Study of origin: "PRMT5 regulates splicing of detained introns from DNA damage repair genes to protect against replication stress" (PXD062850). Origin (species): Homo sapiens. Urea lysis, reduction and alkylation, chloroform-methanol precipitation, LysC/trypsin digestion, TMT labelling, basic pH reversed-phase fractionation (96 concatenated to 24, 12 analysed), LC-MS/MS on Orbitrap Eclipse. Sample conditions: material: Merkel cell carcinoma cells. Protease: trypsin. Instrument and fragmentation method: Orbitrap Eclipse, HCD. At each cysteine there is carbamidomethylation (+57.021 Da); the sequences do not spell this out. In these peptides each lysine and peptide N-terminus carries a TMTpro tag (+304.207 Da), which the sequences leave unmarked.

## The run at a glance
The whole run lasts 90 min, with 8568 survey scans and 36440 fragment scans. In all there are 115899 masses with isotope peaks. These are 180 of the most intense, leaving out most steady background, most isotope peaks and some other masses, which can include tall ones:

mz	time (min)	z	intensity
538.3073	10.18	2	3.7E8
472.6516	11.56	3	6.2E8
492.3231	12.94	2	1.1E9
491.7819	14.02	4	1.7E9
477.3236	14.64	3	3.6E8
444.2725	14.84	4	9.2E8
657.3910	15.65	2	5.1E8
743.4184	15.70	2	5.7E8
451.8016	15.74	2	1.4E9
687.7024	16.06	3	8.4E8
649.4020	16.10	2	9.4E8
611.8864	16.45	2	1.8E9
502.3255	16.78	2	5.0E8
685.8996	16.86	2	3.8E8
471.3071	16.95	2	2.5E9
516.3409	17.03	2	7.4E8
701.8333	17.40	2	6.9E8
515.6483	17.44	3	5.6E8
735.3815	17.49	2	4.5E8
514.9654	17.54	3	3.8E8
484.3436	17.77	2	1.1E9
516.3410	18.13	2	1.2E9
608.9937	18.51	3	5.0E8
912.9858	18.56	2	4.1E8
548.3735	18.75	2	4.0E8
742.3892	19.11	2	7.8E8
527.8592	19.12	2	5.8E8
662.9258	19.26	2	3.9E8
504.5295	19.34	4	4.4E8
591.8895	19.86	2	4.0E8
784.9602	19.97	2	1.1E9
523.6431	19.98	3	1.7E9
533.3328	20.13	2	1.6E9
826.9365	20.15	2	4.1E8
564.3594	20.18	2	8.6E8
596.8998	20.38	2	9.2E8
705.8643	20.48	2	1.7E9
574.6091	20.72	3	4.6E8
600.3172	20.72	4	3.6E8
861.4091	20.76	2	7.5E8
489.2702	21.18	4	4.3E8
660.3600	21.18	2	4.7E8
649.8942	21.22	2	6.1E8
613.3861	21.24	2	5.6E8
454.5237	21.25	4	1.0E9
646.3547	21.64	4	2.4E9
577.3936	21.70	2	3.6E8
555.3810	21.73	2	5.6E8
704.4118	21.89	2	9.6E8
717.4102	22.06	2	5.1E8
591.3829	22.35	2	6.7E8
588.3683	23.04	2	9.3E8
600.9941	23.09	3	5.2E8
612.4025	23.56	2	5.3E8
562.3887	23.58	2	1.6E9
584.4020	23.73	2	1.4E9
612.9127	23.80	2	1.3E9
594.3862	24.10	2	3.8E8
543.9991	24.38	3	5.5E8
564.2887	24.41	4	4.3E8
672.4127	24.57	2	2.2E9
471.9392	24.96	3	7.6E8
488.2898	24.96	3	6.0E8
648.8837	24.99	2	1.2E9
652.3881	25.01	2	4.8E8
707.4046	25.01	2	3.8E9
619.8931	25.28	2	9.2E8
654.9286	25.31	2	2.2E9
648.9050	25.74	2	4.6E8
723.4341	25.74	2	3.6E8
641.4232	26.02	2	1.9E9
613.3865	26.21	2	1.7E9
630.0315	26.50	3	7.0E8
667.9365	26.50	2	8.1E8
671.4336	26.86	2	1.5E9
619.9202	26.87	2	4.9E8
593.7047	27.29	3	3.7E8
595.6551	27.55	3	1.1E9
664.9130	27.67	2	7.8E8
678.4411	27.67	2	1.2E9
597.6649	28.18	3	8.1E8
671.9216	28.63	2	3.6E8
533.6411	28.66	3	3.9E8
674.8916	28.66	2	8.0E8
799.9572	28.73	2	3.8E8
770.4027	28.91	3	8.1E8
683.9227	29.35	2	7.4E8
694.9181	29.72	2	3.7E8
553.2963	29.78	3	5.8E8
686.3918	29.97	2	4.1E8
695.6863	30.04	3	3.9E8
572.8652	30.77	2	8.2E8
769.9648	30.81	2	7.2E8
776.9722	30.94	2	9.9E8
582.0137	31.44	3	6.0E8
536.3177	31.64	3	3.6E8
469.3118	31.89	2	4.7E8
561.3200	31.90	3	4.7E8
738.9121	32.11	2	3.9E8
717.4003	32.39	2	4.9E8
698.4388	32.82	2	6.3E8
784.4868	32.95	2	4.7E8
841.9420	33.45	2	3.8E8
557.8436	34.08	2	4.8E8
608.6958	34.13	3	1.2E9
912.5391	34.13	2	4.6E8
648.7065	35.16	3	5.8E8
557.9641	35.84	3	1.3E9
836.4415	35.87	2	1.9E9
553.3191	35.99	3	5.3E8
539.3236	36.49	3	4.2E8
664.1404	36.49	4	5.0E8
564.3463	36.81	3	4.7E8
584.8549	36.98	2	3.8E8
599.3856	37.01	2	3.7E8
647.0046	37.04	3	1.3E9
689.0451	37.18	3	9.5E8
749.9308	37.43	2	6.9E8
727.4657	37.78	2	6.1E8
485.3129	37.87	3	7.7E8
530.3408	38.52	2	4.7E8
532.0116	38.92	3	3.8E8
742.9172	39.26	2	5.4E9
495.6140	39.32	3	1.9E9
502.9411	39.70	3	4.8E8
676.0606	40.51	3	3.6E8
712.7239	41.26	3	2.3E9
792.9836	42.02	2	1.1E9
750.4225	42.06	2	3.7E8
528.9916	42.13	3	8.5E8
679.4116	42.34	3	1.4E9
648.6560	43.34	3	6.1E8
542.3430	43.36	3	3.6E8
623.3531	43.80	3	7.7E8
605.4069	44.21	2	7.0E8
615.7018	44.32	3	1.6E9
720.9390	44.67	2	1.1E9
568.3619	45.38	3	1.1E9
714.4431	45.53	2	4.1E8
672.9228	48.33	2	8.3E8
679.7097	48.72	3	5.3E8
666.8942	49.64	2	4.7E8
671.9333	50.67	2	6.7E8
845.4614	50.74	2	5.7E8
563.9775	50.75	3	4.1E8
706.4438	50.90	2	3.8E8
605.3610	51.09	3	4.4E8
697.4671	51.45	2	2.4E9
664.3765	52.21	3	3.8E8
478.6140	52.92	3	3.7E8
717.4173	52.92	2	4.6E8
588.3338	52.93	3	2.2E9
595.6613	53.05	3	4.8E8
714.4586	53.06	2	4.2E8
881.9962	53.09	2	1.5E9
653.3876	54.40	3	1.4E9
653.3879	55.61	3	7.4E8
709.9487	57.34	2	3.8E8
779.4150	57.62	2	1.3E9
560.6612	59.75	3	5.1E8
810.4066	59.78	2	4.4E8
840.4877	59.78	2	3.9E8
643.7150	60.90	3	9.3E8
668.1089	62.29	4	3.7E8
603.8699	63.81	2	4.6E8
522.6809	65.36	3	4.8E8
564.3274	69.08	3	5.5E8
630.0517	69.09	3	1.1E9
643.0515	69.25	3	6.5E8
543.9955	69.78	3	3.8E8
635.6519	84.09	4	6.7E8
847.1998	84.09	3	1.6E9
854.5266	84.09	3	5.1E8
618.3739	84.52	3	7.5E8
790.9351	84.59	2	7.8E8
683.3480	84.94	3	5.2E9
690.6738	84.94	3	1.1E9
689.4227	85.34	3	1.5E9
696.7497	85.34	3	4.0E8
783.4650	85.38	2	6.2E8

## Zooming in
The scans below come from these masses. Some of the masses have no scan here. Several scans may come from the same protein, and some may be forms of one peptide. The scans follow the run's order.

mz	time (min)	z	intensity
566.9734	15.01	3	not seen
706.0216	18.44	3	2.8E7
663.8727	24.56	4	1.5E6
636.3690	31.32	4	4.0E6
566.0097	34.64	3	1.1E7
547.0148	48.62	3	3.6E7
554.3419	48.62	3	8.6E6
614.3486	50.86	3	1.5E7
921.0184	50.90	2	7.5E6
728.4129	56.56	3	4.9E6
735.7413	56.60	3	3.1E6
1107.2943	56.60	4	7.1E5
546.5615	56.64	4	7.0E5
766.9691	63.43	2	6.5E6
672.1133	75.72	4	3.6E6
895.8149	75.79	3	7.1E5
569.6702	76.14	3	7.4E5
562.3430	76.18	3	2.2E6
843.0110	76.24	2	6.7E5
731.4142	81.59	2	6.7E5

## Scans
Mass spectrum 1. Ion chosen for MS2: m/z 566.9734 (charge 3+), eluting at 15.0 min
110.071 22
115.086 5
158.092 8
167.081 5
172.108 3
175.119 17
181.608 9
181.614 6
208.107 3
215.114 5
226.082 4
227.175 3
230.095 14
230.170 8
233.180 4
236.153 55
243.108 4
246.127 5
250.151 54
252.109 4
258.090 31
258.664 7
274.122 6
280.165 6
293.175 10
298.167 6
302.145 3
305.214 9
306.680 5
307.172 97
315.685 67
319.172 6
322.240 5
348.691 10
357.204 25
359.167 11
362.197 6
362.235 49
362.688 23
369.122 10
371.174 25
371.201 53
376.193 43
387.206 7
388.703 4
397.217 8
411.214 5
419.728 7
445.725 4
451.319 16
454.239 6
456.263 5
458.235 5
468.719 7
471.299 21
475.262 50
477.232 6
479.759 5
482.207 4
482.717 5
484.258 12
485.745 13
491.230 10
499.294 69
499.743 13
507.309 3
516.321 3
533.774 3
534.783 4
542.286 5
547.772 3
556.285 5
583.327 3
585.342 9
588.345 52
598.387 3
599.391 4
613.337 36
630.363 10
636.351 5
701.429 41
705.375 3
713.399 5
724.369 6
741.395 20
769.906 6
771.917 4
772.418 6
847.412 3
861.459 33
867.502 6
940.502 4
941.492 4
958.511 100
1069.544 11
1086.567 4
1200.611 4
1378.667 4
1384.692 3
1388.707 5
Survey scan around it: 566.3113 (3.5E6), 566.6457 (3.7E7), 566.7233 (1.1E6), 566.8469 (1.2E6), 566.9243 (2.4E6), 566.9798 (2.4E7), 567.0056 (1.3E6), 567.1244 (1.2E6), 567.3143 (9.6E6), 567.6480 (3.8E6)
Putative peptide: GHNQPCLLVGSGR (99%)
Source protein: Multifunctional protein CAD (CAD, P27708)
Fragment matches:
* 110.071 = H immonium
* 158.092 = y1-NH3
* 175.119 = y1
* 215.114 = y2-NH3
* 227.175 = LL internal
* 230.095 = PC-CO internal
* 243.108 = NQ internal
* 246.127 = CL-CO internal
* 250.151 = b2^2
* 252.109 = HN internal
* 258.090 = PC internal
* 274.122 = CL internal
* 298.167 = b3-H2O^2
* 302.145 = y3-NH3
* 305.214 = cleaved tag
* 307.172 = b3^2
* 319.172 = y3
* 359.167 = y4-NH3
* 362.197 = b4-H2O^2
* 362.235 = b1
* 362.688 = b4-NH3^2
* 371.174 = PCL internal
* 371.201 = b4^2
* 376.193 = y4
* 387.206 = CLL internal
* 411.214 = b5-NH3^2
* 419.728 = b5^2
* 458.235 = y5-NH3
* 471.299 = a2
* 475.262 = y5
* 479.759 = y9^2
* 484.258 = PCLL internal
* 491.230 = b6-NH3^2
* 499.294 = b2
* 499.743 = b6^2
* 534.783 = y10-H2O^2
* 547.772 = b7-NH3^2
* 556.285 = b7^2
* 583.327 = PCLLV internal
* 585.342 = a3
* 588.345 = y6
* 613.337 = b3
* 701.429 = y7
* 713.399 = a4
* 724.369 = b4-NH3
* 741.395 = b4
* 861.459 = y8
* 940.502 = y9-H2O
* 941.492 = y9-NH3
* 958.511 = y9
* 1069.544 = y10-NH3
* 1086.567 = y10
* 1200.611 = y11

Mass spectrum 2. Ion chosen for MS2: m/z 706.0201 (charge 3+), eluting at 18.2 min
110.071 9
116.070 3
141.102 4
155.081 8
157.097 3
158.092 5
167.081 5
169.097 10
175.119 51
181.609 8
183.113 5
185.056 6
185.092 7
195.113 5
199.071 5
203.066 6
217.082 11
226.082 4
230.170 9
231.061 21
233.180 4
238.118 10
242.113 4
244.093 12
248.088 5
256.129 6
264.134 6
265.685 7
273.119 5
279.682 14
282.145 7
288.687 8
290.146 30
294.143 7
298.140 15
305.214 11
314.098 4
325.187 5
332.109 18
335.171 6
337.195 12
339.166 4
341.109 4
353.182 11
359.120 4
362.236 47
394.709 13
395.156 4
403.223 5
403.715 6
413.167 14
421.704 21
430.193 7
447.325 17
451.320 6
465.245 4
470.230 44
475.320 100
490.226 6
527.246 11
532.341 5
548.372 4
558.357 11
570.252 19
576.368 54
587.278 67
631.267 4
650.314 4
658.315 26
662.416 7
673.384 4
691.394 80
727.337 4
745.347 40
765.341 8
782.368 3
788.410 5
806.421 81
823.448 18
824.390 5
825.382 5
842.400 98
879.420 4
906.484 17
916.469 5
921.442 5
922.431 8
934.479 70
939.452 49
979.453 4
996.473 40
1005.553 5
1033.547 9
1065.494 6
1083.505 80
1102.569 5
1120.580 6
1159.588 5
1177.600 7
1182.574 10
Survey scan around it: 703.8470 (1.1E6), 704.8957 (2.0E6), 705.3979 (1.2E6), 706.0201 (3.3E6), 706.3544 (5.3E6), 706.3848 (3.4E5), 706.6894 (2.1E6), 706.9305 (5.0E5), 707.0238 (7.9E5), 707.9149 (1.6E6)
Putative peptide: GLTDDQVSGPPSAPAEDR (99%)
Source protein: Protein TFG (TFG, Q92734)
Fragment matches:
* 141.102 = AP-CO internal
* 155.081 = GP internal
* 157.097 = PS-CO internal
* 158.092 = y1-NH3
* 167.081 = PS-H2O internal
* 169.097 = AP internal
* 175.119 = y1
* 185.092 = PS internal
* 195.113 = PP internal
* 199.071 = TD-H2O internal
* 203.066 = DD-CO internal
* 217.082 = TD internal
* 231.061 = DD internal
* 238.118 = PSA-H2O internal
* 242.113 = SGP internal
* 244.093 = DQ internal
* 256.129 = PSA internal
* 264.134 = PPS-H2O internal
* 273.119 = y2-NH3
* 282.145 = PPS internal
* 290.146 = y2
* 294.143 = y5^2
* 298.140 = PAE internal
* 305.214 = cleaved tag
* 314.098 = TDD-H2O internal
* 332.109 = TDD internal
* 339.166 = SGPP internal
* 353.182 = PPSA internal
* 359.120 = DDQ internal
* 362.236 = b1
* 413.167 = PAED internal
* 421.704 = y8^2
* 430.193 = DQVS internal
* 447.325 = a2
* 470.230 = y9^2
* 475.320 = b2
* 490.226 = y4
* 548.372 = a3
* 558.357 = b3-H2O
* 570.252 = y5-NH3
* 576.368 = b3
* 587.278 = y5
* 658.315 = y6
* 673.384 = b4-H2O
* 691.394 = b4
* 727.337 = y7-H2O
* 745.347 = y7
* 788.410 = b5-H2O
* 806.421 = b5
* 824.390 = y8-H2O
* 842.400 = y8
* 906.484 = a6
* 916.469 = b6-H2O
* 921.442 = y9-H2O
* 922.431 = y9-NH3
* 934.479 = b6
* 939.452 = y9
* 979.453 = y10-NH3
* 996.473 = y10
* 1005.553 = a7
* 1033.547 = b7
* 1065.494 = y11-H2O
* 1083.505 = y11
* 1102.569 = b8-H2O
* 1120.580 = b8
* 1159.588 = b9-H2O
* 1177.600 = b9
* 1182.574 = y12

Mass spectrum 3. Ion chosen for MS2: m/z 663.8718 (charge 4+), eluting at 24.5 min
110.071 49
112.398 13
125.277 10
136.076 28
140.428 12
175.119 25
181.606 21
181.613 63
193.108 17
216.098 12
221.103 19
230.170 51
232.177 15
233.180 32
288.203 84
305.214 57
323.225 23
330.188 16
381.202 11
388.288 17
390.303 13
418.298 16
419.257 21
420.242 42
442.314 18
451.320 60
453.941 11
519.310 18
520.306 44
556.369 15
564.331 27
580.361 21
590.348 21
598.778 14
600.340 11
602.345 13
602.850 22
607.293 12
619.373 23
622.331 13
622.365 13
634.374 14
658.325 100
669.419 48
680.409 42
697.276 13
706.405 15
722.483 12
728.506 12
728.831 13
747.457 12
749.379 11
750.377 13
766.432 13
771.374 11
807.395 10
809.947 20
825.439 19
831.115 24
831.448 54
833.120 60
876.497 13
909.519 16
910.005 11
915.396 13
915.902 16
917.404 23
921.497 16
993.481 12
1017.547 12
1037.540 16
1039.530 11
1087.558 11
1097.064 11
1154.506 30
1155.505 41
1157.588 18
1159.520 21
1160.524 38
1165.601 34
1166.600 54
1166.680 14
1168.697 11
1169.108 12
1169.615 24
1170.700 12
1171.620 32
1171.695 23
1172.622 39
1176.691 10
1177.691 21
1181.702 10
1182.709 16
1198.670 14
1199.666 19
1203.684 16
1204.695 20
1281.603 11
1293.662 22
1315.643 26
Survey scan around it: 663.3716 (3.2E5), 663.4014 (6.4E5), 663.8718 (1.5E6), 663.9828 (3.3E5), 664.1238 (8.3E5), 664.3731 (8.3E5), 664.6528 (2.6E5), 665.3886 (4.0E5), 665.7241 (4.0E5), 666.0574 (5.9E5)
Putative peptide: NTVSQSISGDPEIDKK plus a sodium ion in place of a proton (+21.982 Da), site not determined (90%)
Source protein: Eukaryotic translation initiation factor 2A (EIF2A, Q9BY44)
Fragment matches:
* 305.214 = cleaved tag
* 419.257 = b1
* 442.314 = y2^2
* 451.320 = y1
* 520.306 = b2
* 556.369 = y4^2
* 602.345 = b3-NH3
* 619.373 = b3
* 669.419 = y6^2
* 706.405 = b4
* 766.432 = y8^2
* 809.947 = y9^2
* 910.005 = y11^2
* 921.497 = b6
* 1017.547 = y13^2
* 1315.643 = b10

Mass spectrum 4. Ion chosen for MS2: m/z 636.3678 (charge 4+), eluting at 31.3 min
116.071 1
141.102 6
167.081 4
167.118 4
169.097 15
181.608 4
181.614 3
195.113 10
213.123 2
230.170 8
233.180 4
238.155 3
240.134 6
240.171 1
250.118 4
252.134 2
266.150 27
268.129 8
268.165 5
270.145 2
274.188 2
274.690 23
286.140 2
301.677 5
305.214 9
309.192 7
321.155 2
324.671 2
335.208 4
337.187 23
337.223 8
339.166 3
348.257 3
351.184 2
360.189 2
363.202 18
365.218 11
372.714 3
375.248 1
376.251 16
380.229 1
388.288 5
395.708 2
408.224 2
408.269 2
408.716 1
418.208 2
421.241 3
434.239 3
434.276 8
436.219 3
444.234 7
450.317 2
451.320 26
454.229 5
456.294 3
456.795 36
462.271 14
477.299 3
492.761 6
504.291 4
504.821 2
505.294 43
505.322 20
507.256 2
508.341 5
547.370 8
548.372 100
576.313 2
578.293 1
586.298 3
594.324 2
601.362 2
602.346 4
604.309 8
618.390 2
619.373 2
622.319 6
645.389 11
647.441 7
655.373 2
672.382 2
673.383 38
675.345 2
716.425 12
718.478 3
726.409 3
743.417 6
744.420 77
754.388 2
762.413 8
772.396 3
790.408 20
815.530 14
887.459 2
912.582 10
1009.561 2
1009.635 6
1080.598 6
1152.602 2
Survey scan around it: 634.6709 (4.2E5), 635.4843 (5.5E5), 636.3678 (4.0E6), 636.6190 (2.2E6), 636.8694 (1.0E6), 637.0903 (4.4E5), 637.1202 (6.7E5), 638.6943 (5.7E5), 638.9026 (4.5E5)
Putative peptide: AEPAAPPAAPSTPAPPPAVPK (99%)
Source protein: Protein PRRC2A (PRRC2A, P48634)
Fragment matches:
* 141.102 = PA-CO internal
* 167.118 = PP-CO internal
* 169.097 = PA internal
* 195.113 = PP internal
* 240.134 = PAA internal
* 252.134 = TPA-H2O internal
* 266.150 = APP internal
* 268.129 = PST-H2O internal
* 268.165 = PAV internal
* 270.145 = TPA internal
* 274.690 = y2^2
* 286.140 = PST internal
* 305.214 = cleaved tag
* 337.187 = PAAP internal
* 348.257 = a1
* 363.202 = PAPP internal
* 365.218 = PPAV internal
* 376.251 = b1
* 408.269 = y5^2
* 434.239 = PAAPP internal
* 451.320 = y1
* 454.229 = PSTPA internal
* 456.795 = y6^2
* 462.271 = PPPAV internal
* 477.299 = a2
* 505.294 = b2
* 505.322 = y7^2
* 548.372 = y2
* 602.346 = b3
* 645.389 = a4
* 647.441 = y3
* 655.373 = b4-H2O
* 673.383 = b4
* 716.425 = a5
* 718.478 = y4
* 726.409 = b5-H2O
* 744.420 = b5
* 815.530 = y5
* 912.582 = y6
* 1009.561 = b8
* 1009.635 = y7
* 1080.598 = b9

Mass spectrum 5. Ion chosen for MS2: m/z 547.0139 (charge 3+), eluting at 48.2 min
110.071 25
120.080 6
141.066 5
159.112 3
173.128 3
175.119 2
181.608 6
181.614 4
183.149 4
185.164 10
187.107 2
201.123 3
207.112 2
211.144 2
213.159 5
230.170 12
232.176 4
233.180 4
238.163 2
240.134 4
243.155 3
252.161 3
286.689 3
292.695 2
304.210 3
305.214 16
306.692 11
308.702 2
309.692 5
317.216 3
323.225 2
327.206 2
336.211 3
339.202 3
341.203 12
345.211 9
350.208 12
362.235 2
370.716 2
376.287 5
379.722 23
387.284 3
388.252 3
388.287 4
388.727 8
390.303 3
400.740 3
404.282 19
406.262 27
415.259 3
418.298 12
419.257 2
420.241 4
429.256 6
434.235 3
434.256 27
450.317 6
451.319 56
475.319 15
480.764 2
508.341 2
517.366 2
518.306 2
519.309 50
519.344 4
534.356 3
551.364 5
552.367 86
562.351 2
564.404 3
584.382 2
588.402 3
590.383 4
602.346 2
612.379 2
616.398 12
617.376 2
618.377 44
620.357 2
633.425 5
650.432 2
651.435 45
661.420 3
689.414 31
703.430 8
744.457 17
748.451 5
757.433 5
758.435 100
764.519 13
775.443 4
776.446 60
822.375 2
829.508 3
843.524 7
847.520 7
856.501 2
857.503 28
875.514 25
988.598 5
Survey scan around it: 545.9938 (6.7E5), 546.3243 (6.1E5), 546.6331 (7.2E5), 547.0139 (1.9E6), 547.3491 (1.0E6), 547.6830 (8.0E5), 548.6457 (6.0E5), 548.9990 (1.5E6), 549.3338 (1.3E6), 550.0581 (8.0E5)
Putative peptide: VDVASVIVTK (99%)
Source protein: Signal recognition particle subunit SRP54 (SRP54, P61011)
Fragment matches:
* 159.112 = SV-CO internal
* 173.128 = VT-CO internal
* 185.164 = VI-CO internal
* 187.107 = SV internal
* 201.123 = VT internal
* 213.159 = VI internal
* 305.214 = cleaved tag
* 317.216 = y3-H2O^2
* 376.287 = a1
* 404.282 = b1
* 451.319 = y1
* 519.309 = b2
* 534.356 = y2-H2O
* 552.367 = y2
* 590.383 = a3
* 618.377 = b3
* 633.425 = y3-H2O
* 651.435 = y3
* 661.420 = a4
* 689.414 = b4
* 748.451 = a5
* 758.435 = b5-H2O
* 764.519 = y4
* 776.446 = b5
* 847.520 = a6
* 857.503 = b6-H2O
* 875.514 = b6
* 988.598 = b7

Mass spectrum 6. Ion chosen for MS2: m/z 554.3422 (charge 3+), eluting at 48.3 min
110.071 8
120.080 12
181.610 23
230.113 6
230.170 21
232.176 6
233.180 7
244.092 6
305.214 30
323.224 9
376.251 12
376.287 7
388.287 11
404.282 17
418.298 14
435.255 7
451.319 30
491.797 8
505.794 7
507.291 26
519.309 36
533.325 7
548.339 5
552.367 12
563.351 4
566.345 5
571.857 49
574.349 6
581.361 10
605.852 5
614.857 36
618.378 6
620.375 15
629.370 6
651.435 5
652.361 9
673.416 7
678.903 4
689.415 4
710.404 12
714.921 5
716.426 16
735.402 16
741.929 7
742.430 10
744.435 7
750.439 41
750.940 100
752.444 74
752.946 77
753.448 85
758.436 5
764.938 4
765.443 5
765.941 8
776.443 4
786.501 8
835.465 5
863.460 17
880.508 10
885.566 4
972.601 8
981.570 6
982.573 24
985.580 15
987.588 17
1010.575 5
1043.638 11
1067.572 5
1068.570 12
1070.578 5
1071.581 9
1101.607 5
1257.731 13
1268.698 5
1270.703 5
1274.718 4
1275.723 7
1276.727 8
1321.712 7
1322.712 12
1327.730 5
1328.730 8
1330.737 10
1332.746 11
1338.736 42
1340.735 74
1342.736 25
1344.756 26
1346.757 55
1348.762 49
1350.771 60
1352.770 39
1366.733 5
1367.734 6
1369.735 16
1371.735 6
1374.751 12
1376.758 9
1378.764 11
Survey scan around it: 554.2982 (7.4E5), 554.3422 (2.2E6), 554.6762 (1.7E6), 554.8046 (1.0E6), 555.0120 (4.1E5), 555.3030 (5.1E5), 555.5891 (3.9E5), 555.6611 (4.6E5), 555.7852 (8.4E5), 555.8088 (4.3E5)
Putative peptide: unidentified

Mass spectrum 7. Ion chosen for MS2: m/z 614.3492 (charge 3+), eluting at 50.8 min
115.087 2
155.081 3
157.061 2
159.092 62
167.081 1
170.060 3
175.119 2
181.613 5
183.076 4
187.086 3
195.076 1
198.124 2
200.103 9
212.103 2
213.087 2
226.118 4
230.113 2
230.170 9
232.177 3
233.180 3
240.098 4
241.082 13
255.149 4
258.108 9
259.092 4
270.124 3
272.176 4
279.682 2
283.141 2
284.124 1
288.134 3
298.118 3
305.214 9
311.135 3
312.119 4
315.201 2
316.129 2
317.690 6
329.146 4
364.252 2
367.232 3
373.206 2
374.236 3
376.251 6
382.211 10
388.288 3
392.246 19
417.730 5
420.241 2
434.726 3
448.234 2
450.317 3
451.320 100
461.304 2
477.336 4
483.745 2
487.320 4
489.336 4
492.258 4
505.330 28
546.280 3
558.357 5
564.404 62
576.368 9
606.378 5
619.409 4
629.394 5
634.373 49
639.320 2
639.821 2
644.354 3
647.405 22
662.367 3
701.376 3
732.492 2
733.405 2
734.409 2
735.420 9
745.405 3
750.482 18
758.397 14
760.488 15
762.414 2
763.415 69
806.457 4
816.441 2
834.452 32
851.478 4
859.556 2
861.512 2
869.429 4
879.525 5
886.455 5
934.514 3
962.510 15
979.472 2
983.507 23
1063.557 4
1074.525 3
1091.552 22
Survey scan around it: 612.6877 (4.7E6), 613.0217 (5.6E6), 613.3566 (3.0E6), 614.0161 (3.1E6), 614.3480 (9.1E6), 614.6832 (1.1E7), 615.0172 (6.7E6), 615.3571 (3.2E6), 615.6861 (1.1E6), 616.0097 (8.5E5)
Putative peptide: SLEEAQEWLK (99%)
Source protein: Ethylmalonyl-CoA decarboxylase (ECHDC1, Q9NTX5)
Fragment matches:
* 159.092 = W immonium
* 200.103 = AQ internal
* 230.113 = QE-CO internal
* 240.098 = QE-H2O internal
* 241.082 = EE-H2O internal
* 258.108 = QE internal
* 259.092 = EE internal
* 288.134 = EW-CO internal
* 298.118 = EW-H2O internal
* 305.214 = cleaved tag
* 311.135 = EAQ-H2O internal
* 316.129 = EW internal
* 329.146 = EAQ internal
* 364.252 = a1
* 367.232 = y3-NH3^2
* 392.246 = b1
* 451.320 = y1
* 477.336 = a2
* 487.320 = b2-H2O
* 505.330 = b2
* 564.404 = y2
* 606.378 = a3
* 634.373 = b3
* 735.420 = a4
* 745.405 = b4-H2O
* 750.482 = y3
* 763.415 = b4
* 806.457 = a5
* 816.441 = b5-H2O
* 834.452 = b5
* 861.512 = y4-H2O
* 879.525 = y4
* 934.514 = a6
* 962.510 = b6
* 1063.557 = a7
* 1074.525 = b7-NH3
* 1091.552 = b7

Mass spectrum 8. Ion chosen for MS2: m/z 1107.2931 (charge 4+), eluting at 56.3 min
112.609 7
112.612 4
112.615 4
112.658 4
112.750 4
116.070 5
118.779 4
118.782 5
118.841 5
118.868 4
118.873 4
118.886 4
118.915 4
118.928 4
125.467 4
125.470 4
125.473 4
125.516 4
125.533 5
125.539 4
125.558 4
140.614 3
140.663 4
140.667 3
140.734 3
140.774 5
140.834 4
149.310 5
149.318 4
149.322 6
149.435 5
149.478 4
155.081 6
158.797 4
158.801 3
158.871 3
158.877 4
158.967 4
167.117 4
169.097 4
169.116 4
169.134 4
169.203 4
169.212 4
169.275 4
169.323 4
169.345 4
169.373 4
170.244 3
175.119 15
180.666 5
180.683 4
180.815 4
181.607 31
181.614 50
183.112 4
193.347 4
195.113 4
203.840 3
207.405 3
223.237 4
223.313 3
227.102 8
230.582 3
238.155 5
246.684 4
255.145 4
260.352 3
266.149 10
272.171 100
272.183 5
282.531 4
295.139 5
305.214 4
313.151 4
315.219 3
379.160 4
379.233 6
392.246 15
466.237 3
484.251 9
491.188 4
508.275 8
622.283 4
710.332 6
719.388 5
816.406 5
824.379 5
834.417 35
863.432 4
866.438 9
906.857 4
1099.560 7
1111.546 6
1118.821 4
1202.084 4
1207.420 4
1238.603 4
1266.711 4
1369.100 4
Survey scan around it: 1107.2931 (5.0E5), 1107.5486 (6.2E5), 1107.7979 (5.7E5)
Putative peptide: SPETDPPAPPALESDNPSQPETSLPGISAQPVSDLDPDPR via the M+1 peak (40%) / SPETDPPAPPALESDN[+0.9840]PSQPETSLPGISAQPVSDLDPDPR (15%) / another sequence or form (45%)
The extra dalton could be deamidation or an isotope peak.
Source protein: Coiled-coil and C2 domain-containing protein 1B (CC2D1B, Q5T0F9), if the peptide is right
Fragment matches, assuming the first:
* 175.119 = y1
* 255.145 = y2-NH3
* 266.149 = PPA internal
* 272.171 = y2
* 295.139 = PSQ-H2O internal
* 305.214 = cleaved tag
* 313.151 = PSQ internal
* 379.233 = PPAL internal
* 392.246 = b1
* 466.237 = y4-H2O
* 484.251 = y4
* 508.275 = PPALE internal
* 719.388 = b4
* 816.406 = b5-H2O
* 834.417 = b5
* 1099.560 = b8
* 1238.603 = y11

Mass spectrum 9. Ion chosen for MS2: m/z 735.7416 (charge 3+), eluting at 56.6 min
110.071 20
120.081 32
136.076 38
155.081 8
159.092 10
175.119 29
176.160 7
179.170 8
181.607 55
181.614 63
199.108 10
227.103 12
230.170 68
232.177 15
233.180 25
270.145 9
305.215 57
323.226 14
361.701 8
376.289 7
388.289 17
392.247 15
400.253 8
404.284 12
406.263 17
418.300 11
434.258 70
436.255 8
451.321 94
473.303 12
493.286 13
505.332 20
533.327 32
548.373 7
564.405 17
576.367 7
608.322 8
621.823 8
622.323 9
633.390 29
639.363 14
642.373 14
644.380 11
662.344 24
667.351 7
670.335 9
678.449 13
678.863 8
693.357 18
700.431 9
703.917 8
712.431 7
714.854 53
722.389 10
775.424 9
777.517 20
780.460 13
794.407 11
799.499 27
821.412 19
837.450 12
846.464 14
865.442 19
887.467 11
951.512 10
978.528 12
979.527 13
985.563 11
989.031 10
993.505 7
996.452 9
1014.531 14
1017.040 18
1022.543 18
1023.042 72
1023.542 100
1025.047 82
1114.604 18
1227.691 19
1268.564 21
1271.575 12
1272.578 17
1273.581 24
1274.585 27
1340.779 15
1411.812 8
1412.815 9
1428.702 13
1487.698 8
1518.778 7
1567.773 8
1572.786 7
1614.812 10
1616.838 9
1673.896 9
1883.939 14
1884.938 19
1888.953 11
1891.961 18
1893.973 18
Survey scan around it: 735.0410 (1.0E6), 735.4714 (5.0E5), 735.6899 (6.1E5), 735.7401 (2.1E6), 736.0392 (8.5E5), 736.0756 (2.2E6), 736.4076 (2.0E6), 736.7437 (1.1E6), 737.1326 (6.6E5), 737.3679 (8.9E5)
Putative peptide: EVCTALLEADVNIK, carrying a sodium ion in place of a proton (+21.982 Da) at an undetermined site (90%)
Source protein: Signal recognition particle subunit SRP54 (SRP54, P61011)
Fragment matches:
* 305.215 = cleaved tag
* 406.263 = a1
* 434.258 = b1
* 451.321 = y1
* 493.286 = y6^2
* 505.332 = a2
* 533.327 = b2
* 564.405 = y2
* 678.449 = y3
* 693.357 = b3
* 777.517 = y4
* 794.407 = b4
* 837.450 = a5
* 865.442 = b5
* 978.528 = b6
* 979.527 = b6 13C
* 985.563 = y6
* 1114.604 = y7
* 1227.691 = y8
* 1340.779 = y9
* 1411.812 = y10
* 1412.815 = y10 13C
* 1428.702 = b10

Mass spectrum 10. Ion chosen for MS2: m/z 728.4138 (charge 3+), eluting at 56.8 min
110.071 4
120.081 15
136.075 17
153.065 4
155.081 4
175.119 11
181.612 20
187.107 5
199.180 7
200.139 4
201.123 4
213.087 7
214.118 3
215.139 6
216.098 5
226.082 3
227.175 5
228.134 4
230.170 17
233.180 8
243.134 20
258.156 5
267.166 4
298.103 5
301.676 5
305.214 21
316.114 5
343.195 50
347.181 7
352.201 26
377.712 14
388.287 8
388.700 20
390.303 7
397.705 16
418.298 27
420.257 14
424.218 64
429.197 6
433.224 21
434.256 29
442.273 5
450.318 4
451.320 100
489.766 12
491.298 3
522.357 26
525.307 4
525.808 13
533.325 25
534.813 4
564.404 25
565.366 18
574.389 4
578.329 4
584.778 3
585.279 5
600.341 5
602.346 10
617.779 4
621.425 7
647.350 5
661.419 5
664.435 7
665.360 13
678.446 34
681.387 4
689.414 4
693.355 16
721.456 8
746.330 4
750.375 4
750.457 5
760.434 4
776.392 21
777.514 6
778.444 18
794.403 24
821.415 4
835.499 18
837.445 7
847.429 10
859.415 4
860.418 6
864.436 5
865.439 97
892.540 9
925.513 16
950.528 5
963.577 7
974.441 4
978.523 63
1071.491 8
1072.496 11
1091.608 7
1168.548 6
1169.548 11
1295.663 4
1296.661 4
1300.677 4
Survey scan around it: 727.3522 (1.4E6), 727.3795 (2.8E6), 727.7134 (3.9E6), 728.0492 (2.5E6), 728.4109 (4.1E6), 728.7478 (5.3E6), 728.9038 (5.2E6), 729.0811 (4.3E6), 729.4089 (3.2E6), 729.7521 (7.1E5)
Against scan 9, the neutral mass is about 21.98 Da lighter. Recurring here: that scan's b3, b4, b5, b6, y1, y2, y3 and y4. Moved by the same mass: that scan's y6 to 963.577.
Putative peptide: EVCTALLEADVNIK (99%)
Source protein: Signal recognition particle subunit SRP54 (SRP54, P61011)
Fragment matches:
* 298.103 = EAD-H2O internal
* 305.214 = cleaved tag
* 316.114 = EAD internal
* 429.197 = LEAD internal
* 434.256 = b1
* 451.320 = y1
* 533.325 = b2
* 564.404 = y2
* 661.419 = y3-NH3
* 665.360 = a3
* 678.446 = y3
* 693.355 = b3
* 776.392 = b4-H2O
* 777.514 = y4
* 794.403 = b4
* 837.445 = a5
* 847.429 = b5-H2O
* 865.439 = b5
* 892.540 = y5
* 950.528 = a6
* 963.577 = y6
* 978.523 = b6
* 1091.608 = b7

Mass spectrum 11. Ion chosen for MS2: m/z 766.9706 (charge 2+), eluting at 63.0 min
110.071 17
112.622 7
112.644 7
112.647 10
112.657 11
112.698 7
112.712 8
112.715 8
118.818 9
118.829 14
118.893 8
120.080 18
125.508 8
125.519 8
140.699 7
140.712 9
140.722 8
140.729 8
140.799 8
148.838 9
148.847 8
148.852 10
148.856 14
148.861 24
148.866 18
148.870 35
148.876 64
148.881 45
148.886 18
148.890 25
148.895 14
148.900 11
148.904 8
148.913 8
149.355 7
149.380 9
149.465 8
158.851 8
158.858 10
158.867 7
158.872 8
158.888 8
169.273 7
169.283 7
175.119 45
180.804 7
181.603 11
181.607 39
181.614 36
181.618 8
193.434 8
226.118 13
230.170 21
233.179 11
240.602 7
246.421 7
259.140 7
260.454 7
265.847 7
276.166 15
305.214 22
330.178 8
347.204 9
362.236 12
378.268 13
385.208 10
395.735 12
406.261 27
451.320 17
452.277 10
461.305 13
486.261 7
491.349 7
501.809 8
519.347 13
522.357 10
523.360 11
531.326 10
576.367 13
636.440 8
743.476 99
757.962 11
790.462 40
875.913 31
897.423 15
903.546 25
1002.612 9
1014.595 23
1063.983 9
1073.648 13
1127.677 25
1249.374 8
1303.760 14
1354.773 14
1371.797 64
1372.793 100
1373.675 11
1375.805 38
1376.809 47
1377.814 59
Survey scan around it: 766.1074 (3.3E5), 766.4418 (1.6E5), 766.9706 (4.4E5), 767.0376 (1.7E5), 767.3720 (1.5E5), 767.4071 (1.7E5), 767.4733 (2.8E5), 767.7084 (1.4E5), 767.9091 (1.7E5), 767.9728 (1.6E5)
Putative peptide: TLGVDLVALATR (99%)
Source protein: Multifunctional protein CAD (CAD, P27708)
Fragment matches:
* 175.119 = y1
* 259.140 = y2-NH3
* 276.166 = y2
* 305.214 = cleaved tag
* 330.178 = y3-NH3
* 347.204 = y3
* 378.268 = a1
* 385.208 = LGVD internal
* 406.261 = b1
* 491.349 = a2
* 519.347 = b2
* 531.326 = y5
* 576.367 = b3
* 743.476 = y7
* 757.962 = precursor-H2O^2
* 790.462 = b5
* 903.546 = b6
* 1002.612 = b7
* 1014.595 = y10
* 1073.648 = b8
* 1127.677 = y11

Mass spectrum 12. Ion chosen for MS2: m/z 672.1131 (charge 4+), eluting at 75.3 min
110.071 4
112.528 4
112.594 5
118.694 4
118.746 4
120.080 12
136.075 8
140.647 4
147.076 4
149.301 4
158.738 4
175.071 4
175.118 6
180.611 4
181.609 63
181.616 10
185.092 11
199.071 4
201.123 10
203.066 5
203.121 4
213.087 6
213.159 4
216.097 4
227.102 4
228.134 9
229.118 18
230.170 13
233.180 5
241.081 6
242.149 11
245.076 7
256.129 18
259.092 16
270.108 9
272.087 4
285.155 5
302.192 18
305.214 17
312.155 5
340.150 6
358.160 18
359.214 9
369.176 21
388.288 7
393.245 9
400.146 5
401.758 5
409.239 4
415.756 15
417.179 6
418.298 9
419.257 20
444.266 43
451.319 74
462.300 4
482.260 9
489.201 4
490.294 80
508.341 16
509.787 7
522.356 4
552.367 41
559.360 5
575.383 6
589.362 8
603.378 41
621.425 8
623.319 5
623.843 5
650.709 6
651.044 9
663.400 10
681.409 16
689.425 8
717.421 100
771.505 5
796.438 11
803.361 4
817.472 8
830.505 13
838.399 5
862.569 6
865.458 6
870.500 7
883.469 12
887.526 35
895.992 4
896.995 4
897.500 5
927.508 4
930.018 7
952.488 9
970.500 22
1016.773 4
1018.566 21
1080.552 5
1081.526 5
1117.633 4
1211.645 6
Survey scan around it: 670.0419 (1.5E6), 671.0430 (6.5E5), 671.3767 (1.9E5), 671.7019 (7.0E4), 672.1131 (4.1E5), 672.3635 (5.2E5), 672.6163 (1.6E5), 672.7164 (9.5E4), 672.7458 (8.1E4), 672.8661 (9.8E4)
Putative peptide: NALNIGMVEEVLQSSDETK (99%)
Source protein: Ethylmalonyl-CoA decarboxylase (ECHDC1, Q9NTX5)
Fragment matches:
* 147.076 = SS-CO internal
* 175.071 = SS internal
* 201.123 = VE-CO internal
* 203.066 = SD internal
* 213.159 = VL internal
* 216.097 = QS internal
* 228.134 = LN internal
* 229.118 = VE internal
* 241.081 = EE-H2O internal
* 242.149 = LQ internal
* 245.076 = DE internal
* 259.092 = EE internal
* 285.155 = NIG internal
* 305.214 = cleaved tag
* 340.150 = VEE-H2O internal
* 358.160 = VEE internal
* 417.179 = GMVE internal
* 419.257 = b1
* 451.319 = y1
* 462.300 = a2
* 489.201 = MVEE internal
* 490.294 = b2
* 552.367 = y2
* 575.383 = a3
* 603.378 = b3
* 663.400 = y3-H2O
* 681.409 = y3
* 689.425 = a4
* 717.421 = b4
* 796.438 = y4
* 830.505 = b5
* 865.458 = y5-H2O
* 870.500 = b6-NH3
* 883.469 = y5
* 887.526 = b6
* 952.488 = y6-H2O
* 970.500 = y6
* 1018.566 = b7
* 1080.552 = y7-H2O
* 1081.526 = y7-NH3
* 1117.633 = b8
* 1211.645 = y8

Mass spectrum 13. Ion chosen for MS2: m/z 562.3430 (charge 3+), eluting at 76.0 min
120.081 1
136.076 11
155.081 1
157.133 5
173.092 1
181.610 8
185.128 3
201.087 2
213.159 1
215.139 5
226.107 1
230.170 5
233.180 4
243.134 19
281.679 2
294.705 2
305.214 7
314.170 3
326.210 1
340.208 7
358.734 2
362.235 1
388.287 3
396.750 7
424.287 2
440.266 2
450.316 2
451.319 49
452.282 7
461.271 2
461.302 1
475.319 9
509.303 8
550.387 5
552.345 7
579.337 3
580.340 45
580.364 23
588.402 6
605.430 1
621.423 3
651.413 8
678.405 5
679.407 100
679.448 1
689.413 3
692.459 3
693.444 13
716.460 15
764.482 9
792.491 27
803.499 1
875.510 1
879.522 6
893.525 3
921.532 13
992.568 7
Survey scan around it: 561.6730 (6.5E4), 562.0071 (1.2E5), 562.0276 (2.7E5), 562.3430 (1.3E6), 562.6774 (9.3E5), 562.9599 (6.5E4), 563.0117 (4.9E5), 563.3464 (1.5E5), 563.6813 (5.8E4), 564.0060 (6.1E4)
Putative peptide: FGAVLEALEK (99%)
Source protein: Coiled-coil and C2 domain-containing protein 1B (CC2D1B, Q5T0F9)
Fragment matches:
* 120.081 = F immonium
* 157.133 = AL-CO internal
* 173.092 = EA-CO internal
* 185.128 = AL internal
* 201.087 = EA internal
* 213.159 = VL internal
* 215.139 = LE-CO internal
* 243.134 = LE internal
* 281.679 = y2-H2O^2
* 305.214 = cleaved tag
* 314.170 = LEA internal
* 424.287 = a1
* 451.319 = y1
* 452.282 = b1
* 509.303 = b2
* 552.345 = a3
* 580.340 = b3
* 580.364 = y2
* 651.413 = a4
* 679.407 = b4
* 693.444 = y3
* 764.482 = y4
* 792.491 = b5
* 875.510 = y5-H2O
* 893.525 = y5
* 921.532 = b6
* 992.568 = b7

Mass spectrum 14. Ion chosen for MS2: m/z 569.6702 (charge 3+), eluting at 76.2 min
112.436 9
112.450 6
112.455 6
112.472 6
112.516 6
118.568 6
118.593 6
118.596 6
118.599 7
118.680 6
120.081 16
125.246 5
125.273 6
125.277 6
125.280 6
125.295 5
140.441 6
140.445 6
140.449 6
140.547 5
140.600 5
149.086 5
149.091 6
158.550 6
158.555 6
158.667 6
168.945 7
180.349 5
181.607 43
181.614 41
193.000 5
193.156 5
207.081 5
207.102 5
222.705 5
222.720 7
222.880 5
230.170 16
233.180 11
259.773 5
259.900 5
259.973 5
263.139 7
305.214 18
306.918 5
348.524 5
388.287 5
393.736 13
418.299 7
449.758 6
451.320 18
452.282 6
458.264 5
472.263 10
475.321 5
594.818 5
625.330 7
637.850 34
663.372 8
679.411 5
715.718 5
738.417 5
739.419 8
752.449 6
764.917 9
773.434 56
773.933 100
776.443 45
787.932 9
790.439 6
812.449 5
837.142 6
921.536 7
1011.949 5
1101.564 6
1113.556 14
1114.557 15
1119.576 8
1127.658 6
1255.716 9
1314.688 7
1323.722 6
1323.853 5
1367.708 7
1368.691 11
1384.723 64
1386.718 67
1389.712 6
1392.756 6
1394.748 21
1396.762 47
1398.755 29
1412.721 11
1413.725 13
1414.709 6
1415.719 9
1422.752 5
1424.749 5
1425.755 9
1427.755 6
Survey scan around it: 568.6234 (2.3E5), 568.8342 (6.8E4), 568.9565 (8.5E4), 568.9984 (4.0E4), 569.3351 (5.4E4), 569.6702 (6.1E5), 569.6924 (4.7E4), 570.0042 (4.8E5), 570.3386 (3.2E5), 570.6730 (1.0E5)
Putative peptide: FGAVLEALEK with a sodium ion in place of a proton (+21.982 Da); the site is not settled (25%) / another sequence or form (75%)
Source protein: Coiled-coil and C2 domain-containing protein 1B (CC2D1B, Q5T0F9), if the peptide is right
Fragment matches:
* 120.081 = F immonium
* 305.214 = cleaved tag
* 393.736 = y4^2
* 451.320 = y1
* 452.282 = b1
* 679.411 = b4
* 921.536 = b6
* 1127.658 = y7
* 1255.716 = y9

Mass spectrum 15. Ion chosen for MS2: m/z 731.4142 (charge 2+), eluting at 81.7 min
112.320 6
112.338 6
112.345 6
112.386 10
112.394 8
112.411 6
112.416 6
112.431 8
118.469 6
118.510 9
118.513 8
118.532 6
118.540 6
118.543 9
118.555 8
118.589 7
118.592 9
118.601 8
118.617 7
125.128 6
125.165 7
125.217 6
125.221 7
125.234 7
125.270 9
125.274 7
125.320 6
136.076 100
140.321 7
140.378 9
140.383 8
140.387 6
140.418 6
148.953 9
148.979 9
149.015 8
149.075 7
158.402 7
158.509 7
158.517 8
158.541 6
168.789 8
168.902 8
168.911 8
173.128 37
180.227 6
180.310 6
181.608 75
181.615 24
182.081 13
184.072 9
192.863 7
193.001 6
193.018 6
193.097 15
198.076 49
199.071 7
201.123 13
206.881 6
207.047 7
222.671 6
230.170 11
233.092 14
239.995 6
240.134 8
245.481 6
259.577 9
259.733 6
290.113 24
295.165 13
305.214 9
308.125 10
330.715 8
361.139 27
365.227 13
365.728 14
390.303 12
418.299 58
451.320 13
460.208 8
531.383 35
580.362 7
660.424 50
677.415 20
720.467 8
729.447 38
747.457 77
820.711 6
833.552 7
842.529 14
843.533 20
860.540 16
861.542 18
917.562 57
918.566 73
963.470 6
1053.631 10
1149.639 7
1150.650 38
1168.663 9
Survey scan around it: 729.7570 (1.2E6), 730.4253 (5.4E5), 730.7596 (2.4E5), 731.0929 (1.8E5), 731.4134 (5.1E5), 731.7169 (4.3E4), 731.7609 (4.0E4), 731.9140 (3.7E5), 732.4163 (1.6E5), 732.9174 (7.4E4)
Putative peptide: LLESLGYSLY (99%)
Source protein: Multifunctional protein CAD (CAD, P27708)
Fragment matches:
* 136.076 = Y immonium
* 182.081 = y1
* 290.113 = GYS-H2O internal
* 295.165 = y2
* 305.214 = cleaved tag
* 308.125 = GYS internal
* 390.303 = a1
* 418.299 = b1
* 531.383 = b2
* 660.424 = b3
* 729.447 = b4-H2O
* 747.457 = b4
* 842.529 = b5-H2O
* 860.540 = b5
* 917.562 = b6
* 1149.639 = b8-H2O

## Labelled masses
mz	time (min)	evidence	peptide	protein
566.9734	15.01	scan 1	GHNQPCLLVGSGR	CAD
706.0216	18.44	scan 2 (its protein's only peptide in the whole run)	GLTDDQVSGPPSAPAEDR	TFG (rests on one peptide)
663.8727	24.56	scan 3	NTVSQSISGDPEIDKK with a sodium ion in place of a proton (+21.982 Da) (unlocalised)	EIF2A
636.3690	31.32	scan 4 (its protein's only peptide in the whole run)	AEPAAPPAAPSTPAPPPAVPK	PRRC2A (rests on one peptide)
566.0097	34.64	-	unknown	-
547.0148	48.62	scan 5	VDVASVIVTK	SRP54
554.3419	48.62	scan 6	unknown	-
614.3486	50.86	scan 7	SLEEAQEWLK	ECHDC1
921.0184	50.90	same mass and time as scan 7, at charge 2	SLEEAQEWLK	ECHDC1
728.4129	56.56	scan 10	EVCTALLEADVNIK	SRP54
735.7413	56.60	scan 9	EVCTALLEADVNIK with a sodium ion in place of a proton (+21.982 Da) (unlocalised)	SRP54
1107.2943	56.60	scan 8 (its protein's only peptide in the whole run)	SPETDPPAPPALESDNPSQPETSLPGISAQPVSDLDPDPR via the M+1 peak (only a guess)	CC2D1B, if the peptide is right (rests on one peptide)
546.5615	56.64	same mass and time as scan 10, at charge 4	EVCTALLEADVNIK	SRP54
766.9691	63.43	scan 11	TLGVDLVALATR	CAD
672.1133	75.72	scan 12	NALNIGMVEEVLQSSDETK	ECHDC1
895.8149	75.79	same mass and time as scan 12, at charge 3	NALNIGMVEEVLQSSDETK	ECHDC1
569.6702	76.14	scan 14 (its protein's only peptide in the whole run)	FGAVLEALEK with a sodium ion in place of a proton (+21.982 Da) (unlocalised) (only a guess)	CC2D1B, if the peptide is right (rests on one peptide)
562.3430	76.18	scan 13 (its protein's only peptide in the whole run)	FGAVLEALEK	CC2D1B (rests on one peptide)
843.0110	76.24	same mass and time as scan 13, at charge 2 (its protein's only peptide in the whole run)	FGAVLEALEK	CC2D1B (rests on one peptide)
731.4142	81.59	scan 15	LLESLGYSLY	CAD

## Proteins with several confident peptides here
- Scans 1, 11 and 15: 3 peptides of Multifunctional protein CAD (CAD, P27708). These scans cover residues 275-287, 1229-1240 and 1334-1343 of its 2225 residues.
- Scans 5, 9 and 10: 2 peptides of Signal recognition particle subunit SRP54 (SRP54, P61011). These scans cover residues 34-47 and 240-249 of its 504 residues.
- Scans 7 and 12: 2 peptides of Ethylmalonyl-CoA decarboxylase (ECHDC1, Q9NTX5). These scans cover residues 222-250 of its 307 residues.